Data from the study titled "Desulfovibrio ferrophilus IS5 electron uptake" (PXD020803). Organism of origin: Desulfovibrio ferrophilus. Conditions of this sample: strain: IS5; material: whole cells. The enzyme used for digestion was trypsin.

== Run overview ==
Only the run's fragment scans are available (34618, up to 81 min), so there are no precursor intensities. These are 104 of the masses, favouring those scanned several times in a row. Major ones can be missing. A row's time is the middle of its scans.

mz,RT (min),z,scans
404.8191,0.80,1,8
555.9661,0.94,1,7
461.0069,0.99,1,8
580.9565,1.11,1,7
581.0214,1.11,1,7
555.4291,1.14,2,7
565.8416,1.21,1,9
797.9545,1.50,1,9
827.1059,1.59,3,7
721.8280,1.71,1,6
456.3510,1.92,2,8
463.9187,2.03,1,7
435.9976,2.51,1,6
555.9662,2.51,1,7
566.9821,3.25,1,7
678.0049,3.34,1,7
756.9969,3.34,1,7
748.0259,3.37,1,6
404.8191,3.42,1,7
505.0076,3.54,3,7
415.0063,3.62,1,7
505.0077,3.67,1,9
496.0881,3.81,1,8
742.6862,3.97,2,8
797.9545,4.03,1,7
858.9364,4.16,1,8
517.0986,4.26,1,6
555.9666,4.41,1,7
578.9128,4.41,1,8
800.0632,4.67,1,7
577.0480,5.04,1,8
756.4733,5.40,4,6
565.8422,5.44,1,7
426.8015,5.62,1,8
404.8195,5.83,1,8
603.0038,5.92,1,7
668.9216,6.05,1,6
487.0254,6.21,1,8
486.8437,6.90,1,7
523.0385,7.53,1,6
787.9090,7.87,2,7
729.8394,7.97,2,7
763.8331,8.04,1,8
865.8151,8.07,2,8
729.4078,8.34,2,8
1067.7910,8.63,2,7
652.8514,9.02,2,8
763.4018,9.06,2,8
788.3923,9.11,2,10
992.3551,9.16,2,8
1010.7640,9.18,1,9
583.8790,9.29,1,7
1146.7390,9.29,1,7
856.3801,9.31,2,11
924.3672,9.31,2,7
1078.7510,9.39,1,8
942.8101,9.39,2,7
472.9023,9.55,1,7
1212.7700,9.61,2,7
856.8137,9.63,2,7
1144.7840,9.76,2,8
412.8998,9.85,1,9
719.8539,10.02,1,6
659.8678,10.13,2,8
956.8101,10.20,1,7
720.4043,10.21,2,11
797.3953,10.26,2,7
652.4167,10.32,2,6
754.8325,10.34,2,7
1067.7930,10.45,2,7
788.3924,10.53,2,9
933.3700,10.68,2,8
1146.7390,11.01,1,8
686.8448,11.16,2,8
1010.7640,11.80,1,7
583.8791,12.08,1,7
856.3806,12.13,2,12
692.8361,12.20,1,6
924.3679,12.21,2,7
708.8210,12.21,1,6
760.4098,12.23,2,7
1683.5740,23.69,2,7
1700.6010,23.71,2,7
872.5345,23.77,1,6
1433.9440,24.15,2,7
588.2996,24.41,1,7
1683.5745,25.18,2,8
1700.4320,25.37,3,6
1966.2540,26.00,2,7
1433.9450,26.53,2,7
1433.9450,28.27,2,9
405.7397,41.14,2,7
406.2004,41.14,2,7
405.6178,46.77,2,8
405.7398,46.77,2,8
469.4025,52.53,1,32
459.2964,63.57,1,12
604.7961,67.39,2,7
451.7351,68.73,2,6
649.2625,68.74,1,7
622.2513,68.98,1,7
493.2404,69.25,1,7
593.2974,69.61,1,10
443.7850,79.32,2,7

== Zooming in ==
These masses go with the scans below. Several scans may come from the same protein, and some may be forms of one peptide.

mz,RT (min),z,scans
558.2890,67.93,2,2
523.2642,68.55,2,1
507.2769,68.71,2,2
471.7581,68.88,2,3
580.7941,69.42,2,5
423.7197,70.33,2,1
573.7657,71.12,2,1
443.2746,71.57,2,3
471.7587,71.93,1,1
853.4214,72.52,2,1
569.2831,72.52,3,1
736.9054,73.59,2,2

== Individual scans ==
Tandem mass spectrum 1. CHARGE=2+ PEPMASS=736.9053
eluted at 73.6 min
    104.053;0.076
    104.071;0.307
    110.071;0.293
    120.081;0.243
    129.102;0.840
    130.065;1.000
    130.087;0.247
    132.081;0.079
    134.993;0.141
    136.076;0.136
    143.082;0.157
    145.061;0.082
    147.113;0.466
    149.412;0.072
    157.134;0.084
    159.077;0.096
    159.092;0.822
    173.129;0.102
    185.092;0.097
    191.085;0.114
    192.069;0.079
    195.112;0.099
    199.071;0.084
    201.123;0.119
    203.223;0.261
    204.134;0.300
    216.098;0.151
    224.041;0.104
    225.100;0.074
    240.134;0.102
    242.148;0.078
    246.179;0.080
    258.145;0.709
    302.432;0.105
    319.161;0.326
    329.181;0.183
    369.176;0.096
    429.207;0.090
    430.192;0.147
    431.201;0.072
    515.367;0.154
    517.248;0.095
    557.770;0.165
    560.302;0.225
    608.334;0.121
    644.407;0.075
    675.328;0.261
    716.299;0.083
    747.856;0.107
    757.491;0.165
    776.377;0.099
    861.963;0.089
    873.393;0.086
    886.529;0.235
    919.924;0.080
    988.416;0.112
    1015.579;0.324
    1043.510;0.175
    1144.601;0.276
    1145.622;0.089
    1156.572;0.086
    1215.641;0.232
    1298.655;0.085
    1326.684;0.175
Putative IDs:
* SGLAEEEIERLVK, 99%
From: Chaperone protein DnaK (dnaK, A0A2Z6AVA5)
Matched peaks: 129.102 = y1-H2O, 130.087 = y1-NH3, 145.061 = b2, 147.113 = y1, 240.134 = b3-H2O, 242.148 = int GLA, 246.179 = y2, 258.145 = b3, 329.181 = b4, 515.367 = y4, 557.770 = b10++, 608.334 = y10++, 644.407 = y5, 716.299 = b7, 757.491 = y6, 886.529 = y7, 1015.579 = y8, 1144.601 = y9, 1215.641 = y10, 1326.684 = b12

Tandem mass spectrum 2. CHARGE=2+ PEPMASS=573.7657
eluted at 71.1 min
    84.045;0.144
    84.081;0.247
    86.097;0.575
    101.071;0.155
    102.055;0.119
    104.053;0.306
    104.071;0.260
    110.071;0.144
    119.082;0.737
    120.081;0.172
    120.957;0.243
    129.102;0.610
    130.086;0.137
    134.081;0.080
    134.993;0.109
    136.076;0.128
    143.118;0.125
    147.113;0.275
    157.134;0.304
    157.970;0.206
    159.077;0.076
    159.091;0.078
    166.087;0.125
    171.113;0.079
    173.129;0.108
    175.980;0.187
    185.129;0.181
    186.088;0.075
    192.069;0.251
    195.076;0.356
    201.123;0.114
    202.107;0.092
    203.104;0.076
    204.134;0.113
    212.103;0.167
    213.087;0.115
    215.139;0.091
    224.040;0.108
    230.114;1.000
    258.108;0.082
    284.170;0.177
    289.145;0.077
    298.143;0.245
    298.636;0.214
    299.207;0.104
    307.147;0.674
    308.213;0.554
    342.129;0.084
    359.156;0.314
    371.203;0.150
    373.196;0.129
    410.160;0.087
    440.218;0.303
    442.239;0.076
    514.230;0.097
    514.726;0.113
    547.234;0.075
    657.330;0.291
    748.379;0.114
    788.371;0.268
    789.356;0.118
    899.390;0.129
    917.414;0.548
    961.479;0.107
Putative IDs:
* TQEMSQASHK, 99%
From: Chaperone protein DnaK (dnaK, A0A2Z6AVA5)
Matched peaks: 84.045 = immonium E-H2O, 84.081 = immonium K-NH3, 101.071 = immonium Q, 102.055 = immonium E, 104.053 = immonium M, 110.071 = immonium H, 129.102 = y1-H2O, 130.086 = y1-NH3, 147.113 = y1, 212.103 = b2-H2O, 213.087 = b2-NH3, 230.114 = b2, 284.170 = y2, 342.129 = b3-NH3, 359.156 = b3, 371.203 = y3, 442.239 = y4, 514.230 = y9-H2O++, 514.726 = y9-NH3++, 657.330 = y6, 788.371 = y7, 917.414 = y8

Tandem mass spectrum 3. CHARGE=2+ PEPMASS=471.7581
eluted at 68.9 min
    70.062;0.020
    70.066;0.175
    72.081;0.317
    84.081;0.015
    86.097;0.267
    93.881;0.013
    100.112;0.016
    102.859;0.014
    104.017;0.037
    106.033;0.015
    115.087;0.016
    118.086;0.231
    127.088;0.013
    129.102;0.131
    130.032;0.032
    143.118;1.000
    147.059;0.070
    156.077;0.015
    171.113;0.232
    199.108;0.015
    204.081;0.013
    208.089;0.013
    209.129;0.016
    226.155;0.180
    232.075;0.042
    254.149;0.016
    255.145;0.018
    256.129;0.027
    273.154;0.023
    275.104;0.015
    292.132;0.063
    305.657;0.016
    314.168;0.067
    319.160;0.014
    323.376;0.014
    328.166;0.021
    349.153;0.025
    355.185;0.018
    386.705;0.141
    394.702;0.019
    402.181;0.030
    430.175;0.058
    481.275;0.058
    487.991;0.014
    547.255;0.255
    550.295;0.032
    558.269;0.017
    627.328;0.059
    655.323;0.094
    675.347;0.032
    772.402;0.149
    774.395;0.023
Putative IDs:
* GLPKPTGC[+71.0371]V, 70%
From: TusE/DsrC/DsvC family sulfur relay protein (DFE_0248, A0A2Z6AUR2), if the peptide is right
Matched peaks: 70.066 = immonium P, 72.081 = immonium V, 84.081 = immonium K-NH3, 86.097 = immonium L/I, 118.086 = y1, 143.118 = a2, 171.113 = b2, 199.108 = int PT, 204.081 = int GC[+71.0371]-CO, 226.155 = int PK, 232.075 = int GC[+71.0371], 256.129 = int PTG, 292.132 = y2, 349.153 = y3, 386.705 = y7++, 430.175 = int PTGC[+71.0371], 481.275 = int PKPTG, 547.255 = y5, 655.323 = int PKPTGC[+71.0371], 675.347 = y6, 772.402 = y7

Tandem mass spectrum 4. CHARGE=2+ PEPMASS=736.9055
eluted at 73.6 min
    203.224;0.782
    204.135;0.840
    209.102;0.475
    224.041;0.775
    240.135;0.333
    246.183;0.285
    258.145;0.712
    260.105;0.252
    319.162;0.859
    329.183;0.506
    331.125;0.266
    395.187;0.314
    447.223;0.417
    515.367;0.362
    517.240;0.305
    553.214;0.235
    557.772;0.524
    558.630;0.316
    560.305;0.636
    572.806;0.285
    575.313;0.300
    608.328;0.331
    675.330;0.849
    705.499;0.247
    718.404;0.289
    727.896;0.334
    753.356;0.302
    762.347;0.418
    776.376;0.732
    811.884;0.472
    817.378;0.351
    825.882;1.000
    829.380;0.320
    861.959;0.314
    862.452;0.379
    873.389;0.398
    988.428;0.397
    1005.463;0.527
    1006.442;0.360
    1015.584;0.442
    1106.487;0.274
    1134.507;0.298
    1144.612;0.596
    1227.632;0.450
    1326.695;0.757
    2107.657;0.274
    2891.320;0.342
The same precursor as scan 1 and at about the same time. Shared peaks include that scan's b4, b10++, b12, y2, y4, y8, y9 and y10++.
Putative IDs:
* SGLAEEEIERLVK, 99%
From: Chaperone protein DnaK (dnaK, A0A2Z6AVA5)
Matched peaks: 240.135 = b3-H2O, 246.183 = y2, 258.145 = b3, 329.183 = b4, 515.367 = y4, 557.772 = b10++, 572.806 = y9++, 608.328 = y10++, 727.896 = parent-H2O++, 829.380 = b8, 1015.584 = y8, 1144.612 = y9, 1227.632 = b11, 1326.695 = b12

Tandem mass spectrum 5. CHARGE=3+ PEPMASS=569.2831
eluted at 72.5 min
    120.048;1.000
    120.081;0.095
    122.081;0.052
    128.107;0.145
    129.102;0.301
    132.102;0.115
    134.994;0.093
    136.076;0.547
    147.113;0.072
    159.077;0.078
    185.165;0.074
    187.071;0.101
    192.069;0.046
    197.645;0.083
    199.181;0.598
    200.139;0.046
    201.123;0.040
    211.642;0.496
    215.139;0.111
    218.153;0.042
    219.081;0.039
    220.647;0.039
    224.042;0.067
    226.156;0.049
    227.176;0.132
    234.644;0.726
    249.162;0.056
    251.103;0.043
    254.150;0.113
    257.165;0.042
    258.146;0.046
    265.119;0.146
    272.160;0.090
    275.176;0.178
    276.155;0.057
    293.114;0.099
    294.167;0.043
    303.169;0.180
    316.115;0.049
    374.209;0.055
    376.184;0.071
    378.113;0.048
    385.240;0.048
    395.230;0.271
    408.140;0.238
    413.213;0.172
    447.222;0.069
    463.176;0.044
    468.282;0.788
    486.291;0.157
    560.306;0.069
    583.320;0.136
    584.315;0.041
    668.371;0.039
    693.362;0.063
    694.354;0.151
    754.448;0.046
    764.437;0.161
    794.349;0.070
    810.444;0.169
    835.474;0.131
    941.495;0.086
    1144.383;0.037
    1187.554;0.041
Putative IDs:
* IIYEDMMVQGIHEK, 99%
From: Quinone-interacting membrane-bound oxidoreductase (DFE_2058, A0A2Z6AZW6)
Matched peaks: 129.102 = y1-H2O, 136.076 = immonium Y, 147.113 = y1, 199.181 = a2, 227.176 = b2, 258.146 = y2-H2O, 276.155 = y2, 378.113 = int DMM, 408.140 = int YED, 413.213 = y3, 583.320 = y5, 693.362 = y6-H2O, 694.354 = y6-NH3, 810.444 = y7, 941.495 = y8, 1187.554 = y10

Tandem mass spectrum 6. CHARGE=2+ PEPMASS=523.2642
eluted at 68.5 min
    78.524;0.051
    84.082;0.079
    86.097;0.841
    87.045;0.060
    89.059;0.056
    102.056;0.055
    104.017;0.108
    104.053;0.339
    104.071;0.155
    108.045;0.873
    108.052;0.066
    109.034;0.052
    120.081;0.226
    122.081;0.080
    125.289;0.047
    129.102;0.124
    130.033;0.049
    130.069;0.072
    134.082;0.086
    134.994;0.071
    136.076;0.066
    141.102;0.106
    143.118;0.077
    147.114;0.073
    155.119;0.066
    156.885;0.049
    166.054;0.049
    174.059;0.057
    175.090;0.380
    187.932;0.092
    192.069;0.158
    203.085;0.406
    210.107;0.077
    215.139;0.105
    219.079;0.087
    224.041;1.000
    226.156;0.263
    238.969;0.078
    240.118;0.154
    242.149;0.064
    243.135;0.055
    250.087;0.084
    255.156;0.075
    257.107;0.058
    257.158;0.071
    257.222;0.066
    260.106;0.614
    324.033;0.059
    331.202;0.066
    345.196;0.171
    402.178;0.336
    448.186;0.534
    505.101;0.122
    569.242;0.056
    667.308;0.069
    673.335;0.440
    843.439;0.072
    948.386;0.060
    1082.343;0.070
Putative IDs:
* MAGLPKPTGC[+71.0371], 50%
From: TusE/DsrC/DsvC family sulfur relay protein (DFE_0248, A0A2Z6AUR2), if the peptide is right
Matched peaks: 84.082 = immonium K-NH3, 86.097 = immonium L/I, 104.053 = immonium M, 175.090 = a2, 203.085 = b2, 242.149 = int AGL, 250.087 = y2, 260.106 = b3, 448.186 = y4, 673.335 = y6, 843.439 = y8

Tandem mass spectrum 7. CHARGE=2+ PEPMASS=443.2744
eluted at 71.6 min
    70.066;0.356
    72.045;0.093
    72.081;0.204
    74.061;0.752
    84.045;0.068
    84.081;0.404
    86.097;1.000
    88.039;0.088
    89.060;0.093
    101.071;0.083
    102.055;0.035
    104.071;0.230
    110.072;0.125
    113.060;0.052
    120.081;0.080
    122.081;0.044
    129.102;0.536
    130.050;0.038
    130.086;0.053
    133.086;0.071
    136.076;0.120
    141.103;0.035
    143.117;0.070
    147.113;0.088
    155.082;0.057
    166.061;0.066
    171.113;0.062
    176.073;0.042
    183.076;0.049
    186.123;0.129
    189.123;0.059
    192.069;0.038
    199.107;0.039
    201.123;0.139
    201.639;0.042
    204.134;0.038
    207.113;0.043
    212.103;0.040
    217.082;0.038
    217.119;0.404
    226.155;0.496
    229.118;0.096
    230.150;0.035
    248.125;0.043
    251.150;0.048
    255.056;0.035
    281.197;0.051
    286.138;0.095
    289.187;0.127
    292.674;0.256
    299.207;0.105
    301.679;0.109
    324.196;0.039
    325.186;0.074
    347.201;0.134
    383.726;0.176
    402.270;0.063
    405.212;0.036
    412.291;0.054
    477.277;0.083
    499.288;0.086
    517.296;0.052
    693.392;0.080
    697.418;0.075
Putative IDs:
* GKIIGIDLG, 95%
From: Chaperone protein DnaK (dnaK, A0A2Z6AVA5)
Matched peaks: 84.081 = immonium K-NH3, 86.097 = immonium L/I, 88.039 = immonium D, 171.113 = y2-H2O, 186.123 = b2, 189.123 = y2, 226.155 = b5-H2O++, 281.197 = b3-H2O, 286.138 = y3-H2O, 299.207 = b3, 412.291 = b4, 697.418 = b7

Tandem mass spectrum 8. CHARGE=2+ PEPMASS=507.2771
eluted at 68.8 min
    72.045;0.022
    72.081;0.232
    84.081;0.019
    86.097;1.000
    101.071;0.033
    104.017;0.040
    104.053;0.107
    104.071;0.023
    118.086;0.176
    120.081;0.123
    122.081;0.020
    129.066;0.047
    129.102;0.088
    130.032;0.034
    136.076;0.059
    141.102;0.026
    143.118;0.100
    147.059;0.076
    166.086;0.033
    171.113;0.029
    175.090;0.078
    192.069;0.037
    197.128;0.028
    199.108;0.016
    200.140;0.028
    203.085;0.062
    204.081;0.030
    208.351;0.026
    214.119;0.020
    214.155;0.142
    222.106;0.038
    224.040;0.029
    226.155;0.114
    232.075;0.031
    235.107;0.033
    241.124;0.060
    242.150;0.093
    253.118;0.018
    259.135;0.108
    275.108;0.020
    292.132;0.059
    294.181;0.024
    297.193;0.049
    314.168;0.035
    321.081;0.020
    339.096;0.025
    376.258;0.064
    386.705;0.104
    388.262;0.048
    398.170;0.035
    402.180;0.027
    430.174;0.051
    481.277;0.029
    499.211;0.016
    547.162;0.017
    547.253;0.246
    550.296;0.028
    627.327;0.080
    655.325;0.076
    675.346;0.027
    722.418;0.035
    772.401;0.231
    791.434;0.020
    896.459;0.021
Putative IDs:
* AGLPKPTGC[+71.0371]V, 70%
From: TusE/DsrC/DsvC family sulfur relay protein (DFE_0248, A0A2Z6AUR2), if the peptide is right
Matched peaks: 72.081 = immonium V, 84.081 = immonium K-NH3, 86.097 = immonium L/I, 101.071 = a2, 118.086 = y1, 129.066 = b2, 143.118 = int GL-CO, 171.113 = int GL, 199.108 = int PT, 204.081 = int GC[+71.0371]-CO, 214.155 = a3, 226.155 = int PK, 232.075 = int GC[+71.0371], 242.150 = b3, 292.132 = y2, 386.705 = y7++, 430.174 = int PTGC[+71.0371], 481.277 = int PKPTG, 547.253 = y5, 655.325 = int PKPTGC[+71.0371], 675.346 = y6, 722.418 = b8, 772.401 = y7, 896.459 = b9

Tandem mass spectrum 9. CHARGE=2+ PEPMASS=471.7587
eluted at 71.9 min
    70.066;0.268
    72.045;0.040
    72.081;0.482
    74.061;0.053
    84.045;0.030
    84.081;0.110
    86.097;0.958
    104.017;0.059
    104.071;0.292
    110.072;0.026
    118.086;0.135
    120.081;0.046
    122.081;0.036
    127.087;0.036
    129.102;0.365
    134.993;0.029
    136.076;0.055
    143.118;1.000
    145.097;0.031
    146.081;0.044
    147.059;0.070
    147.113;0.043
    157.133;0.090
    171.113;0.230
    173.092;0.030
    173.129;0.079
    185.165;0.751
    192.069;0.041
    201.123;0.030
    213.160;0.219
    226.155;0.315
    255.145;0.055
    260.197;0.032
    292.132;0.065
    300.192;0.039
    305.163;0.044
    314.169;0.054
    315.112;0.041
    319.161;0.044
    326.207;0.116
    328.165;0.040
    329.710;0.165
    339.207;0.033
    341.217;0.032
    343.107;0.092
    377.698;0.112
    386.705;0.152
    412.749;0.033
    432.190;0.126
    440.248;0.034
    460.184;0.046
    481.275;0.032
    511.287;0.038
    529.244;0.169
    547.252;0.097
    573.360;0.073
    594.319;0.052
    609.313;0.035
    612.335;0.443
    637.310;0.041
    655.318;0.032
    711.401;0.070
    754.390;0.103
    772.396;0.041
Putative IDs:
* GLPKPTGC[+71.0371]V, 40%
From: TusE/DsrC/DsvC family sulfur relay protein (DFE_0248, A0A2Z6AUR2), if the peptide is right
Matched peaks: 70.066 = immonium P, 72.081 = immonium V, 74.061 = immonium T, 84.081 = immonium K-NH3, 86.097 = immonium L/I, 118.086 = y1, 143.118 = a2, 171.113 = b2, 226.155 = int PK, 292.132 = y2, 377.698 = y7-H2O++, 386.705 = y7++, 432.190 = y4-H2O, 481.275 = int PKPTG, 529.244 = y5-H2O, 547.252 = y5, 655.318 = int PKPTGC[+71.0371], 754.390 = y7-H2O, 772.396 = y7

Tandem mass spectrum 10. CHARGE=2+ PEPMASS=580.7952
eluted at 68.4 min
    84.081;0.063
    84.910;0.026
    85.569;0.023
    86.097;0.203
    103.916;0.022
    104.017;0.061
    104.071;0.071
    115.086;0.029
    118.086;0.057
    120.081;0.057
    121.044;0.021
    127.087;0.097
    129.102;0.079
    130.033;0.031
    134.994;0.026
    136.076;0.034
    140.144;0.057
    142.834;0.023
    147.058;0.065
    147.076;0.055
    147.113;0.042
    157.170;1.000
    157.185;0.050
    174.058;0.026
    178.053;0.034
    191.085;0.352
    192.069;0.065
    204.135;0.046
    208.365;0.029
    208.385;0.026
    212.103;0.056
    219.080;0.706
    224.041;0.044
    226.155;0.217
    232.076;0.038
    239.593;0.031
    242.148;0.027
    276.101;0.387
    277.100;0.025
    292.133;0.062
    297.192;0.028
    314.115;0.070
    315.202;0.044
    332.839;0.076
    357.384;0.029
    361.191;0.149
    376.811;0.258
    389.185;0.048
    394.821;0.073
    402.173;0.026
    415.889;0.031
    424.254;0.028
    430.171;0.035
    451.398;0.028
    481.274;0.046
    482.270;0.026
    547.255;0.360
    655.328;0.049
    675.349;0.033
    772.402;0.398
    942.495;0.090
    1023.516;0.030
Putative IDs:
* M[+15.9949]AGLPKPTGC[+71.0371]V, 90%
From: TusE/DsrC/DsvC family sulfur relay protein (DFE_0248, A0A2Z6AUR2)
Matched peaks: 84.081 = immonium K-NH3, 86.097 = immonium L/I, 118.086 = y1, 191.085 = a2, 212.103 = b3-CH4SO, 219.080 = b2, 226.155 = int PK, 232.076 = int GC[+71.0371], 242.148 = int AGL, 276.101 = b3, 292.133 = y2, 361.191 = a4, 389.185 = b4, 424.254 = int PKPT, 481.274 = int PKPTG, 547.255 = y5, 655.328 = int PKPTGC[+71.0371], 675.349 = y6, 772.402 = y7

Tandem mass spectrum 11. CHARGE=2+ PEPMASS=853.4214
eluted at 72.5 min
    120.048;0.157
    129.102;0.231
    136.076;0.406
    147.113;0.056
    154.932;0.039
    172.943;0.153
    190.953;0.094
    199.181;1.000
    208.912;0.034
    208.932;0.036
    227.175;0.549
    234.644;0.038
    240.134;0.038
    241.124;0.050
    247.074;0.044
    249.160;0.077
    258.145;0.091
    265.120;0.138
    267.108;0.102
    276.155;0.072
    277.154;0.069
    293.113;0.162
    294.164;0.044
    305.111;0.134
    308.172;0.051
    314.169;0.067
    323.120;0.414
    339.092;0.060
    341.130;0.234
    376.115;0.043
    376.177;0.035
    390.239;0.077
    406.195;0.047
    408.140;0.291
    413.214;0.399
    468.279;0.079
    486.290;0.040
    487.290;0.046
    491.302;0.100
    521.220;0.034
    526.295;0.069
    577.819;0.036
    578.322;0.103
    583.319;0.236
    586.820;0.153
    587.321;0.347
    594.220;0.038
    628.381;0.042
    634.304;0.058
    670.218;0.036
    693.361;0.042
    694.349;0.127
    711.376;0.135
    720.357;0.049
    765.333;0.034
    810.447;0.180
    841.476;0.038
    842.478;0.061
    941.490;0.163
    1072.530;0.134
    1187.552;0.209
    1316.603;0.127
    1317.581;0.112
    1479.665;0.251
Same neutral mass as scan 5, at another charge and at about the same time. Shared peaks include scan 5's b2, y1, y2, y3, y5, y7, y8 and y10.
Putative IDs:
* IIYEDMMVQGIHEK, 99%
From: Quinone-interacting membrane-bound oxidoreductase (DFE_2058, A0A2Z6AZW6)
Matched peaks: 129.102 = y1-H2O, 136.076 = immonium Y, 147.113 = y1, 199.181 = a2, 227.175 = b2, 247.074 = int DM, 249.160 = int IY-CO, 258.145 = y2-H2O, 265.120 = int YE-CO, 267.108 = int HE, 276.155 = y2, 277.154 = int IY, 293.113 = int YE, 308.172 = int GIH, 376.115 = int EDM, 390.239 = b3, 406.195 = int IYE, 408.140 = int YED, 413.214 = y3, 526.295 = y4, 583.319 = y5, 634.304 = b5, 693.361 = y6-H2O, 694.349 = y6-NH3, 711.376 = y6, 810.447 = y7, 941.490 = y8, 1072.530 = y9, 1187.552 = y10, 1316.603 = y11, 1479.665 = y12

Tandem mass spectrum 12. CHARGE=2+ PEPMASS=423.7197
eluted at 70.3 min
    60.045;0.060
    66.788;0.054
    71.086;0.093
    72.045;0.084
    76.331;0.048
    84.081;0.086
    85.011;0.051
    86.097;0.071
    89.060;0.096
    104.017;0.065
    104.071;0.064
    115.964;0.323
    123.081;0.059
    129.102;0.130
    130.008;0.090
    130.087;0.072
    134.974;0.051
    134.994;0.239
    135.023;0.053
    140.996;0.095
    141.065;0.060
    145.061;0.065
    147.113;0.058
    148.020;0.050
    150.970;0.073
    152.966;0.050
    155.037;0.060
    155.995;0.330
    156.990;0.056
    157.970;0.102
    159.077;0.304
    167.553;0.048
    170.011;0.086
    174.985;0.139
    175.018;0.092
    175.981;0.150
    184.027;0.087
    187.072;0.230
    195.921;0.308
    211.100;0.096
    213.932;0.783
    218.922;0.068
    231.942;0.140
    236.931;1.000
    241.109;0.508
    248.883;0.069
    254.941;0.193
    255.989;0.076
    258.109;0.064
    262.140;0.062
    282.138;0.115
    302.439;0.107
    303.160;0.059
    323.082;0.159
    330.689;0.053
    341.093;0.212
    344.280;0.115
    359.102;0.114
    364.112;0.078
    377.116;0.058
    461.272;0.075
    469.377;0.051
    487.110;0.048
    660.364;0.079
Putative IDs:
* DAAQAKDK, 70%
From: Small ribosomal subunit protein uS2 (rpsB, A0A2Z6AZP6), if the peptide is right
Matched peaks: 84.081 = immonium K-NH3, 129.102 = y1-H2O, 130.087 = y1-NH3, 147.113 = y1, 159.077 = a2, 187.072 = b2, 258.109 = b3, 262.140 = y2, 330.689 = y6++, 461.272 = y4, 660.364 = y6

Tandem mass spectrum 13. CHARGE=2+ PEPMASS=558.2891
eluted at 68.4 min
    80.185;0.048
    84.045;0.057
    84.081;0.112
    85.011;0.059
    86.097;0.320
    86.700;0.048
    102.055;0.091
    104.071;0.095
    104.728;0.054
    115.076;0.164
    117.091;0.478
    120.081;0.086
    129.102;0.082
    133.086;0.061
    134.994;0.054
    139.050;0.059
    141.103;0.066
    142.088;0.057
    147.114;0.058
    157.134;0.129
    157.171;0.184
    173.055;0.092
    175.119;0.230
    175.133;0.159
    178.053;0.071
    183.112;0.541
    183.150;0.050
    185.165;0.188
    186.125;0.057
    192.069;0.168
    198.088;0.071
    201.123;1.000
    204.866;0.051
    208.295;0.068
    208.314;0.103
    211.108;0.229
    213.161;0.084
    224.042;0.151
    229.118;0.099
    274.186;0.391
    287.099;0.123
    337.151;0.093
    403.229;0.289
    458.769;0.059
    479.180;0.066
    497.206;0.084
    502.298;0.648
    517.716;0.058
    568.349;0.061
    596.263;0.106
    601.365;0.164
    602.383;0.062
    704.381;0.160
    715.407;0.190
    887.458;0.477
Putative IDs:
* EVGDNVVEVR, 99%
From: Chaperone protein DnaK (dnaK, A0A2Z6AVA5)
Matched peaks: 84.045 = immonium E-H2O, 102.055 = a1, 173.055 = int GD, 175.119 = y1, 201.123 = a2, 211.108 = b2-H2O, 229.118 = b2, 274.186 = y2, 287.099 = int GDN, 403.229 = y3, 502.298 = y4, 596.263 = b6-H2O, 601.365 = y5, 715.407 = y6, 887.458 = y8

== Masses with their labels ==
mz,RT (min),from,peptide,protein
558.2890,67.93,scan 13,EVGDNVVEVR,dnaK
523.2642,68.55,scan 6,MAGLPKPTGC[+71.0371] (uncertain),"TusE/DsrC/DsvC family sulfur relay protein (A0A2Z6AUR2), if the peptide is right"
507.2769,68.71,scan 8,AGLPKPTGC[+71.0371]V (uncertain),"TusE/DsrC/DsvC family sulfur relay protein (A0A2Z6AUR2), if the peptide is right"
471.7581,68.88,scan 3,GLPKPTGC[+71.0371]V (uncertain),"TusE/DsrC/DsvC family sulfur relay protein (A0A2Z6AUR2), if the peptide is right"
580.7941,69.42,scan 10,M[+15.9949]AGLPKPTGC[+71.0371]V,TusE/DsrC/DsvC family sulfur relay protein (A0A2Z6AUR2)
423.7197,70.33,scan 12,DAAQAKDK (uncertain),"rpsB, if the peptide is right"
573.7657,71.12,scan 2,TQEMSQASHK,dnaK
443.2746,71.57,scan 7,GKIIGIDLG,dnaK
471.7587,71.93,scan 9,GLPKPTGC[+71.0371]V (only a guess),"TusE/DsrC/DsvC family sulfur relay protein (A0A2Z6AUR2), if the peptide is right"
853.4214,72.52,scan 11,IIYEDMMVQGIHEK,Quinone-interacting membrane-bound oxidoreductase (A0A2Z6AZW6)
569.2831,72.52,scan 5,IIYEDMMVQGIHEK,Quinone-interacting membrane-bound oxidoreductase (A0A2Z6AZW6)
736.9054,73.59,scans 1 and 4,SGLAEEEIERLVK,dnaK

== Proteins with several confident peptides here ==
- Scans 1, 2, 4, 7 and 13: 4 peptides of Chaperone protein DnaK (dnaK, A0A2Z6AVA5). These scans cover residues 2-10, 204-213, 499-511 and 582-591 of its 638 residues.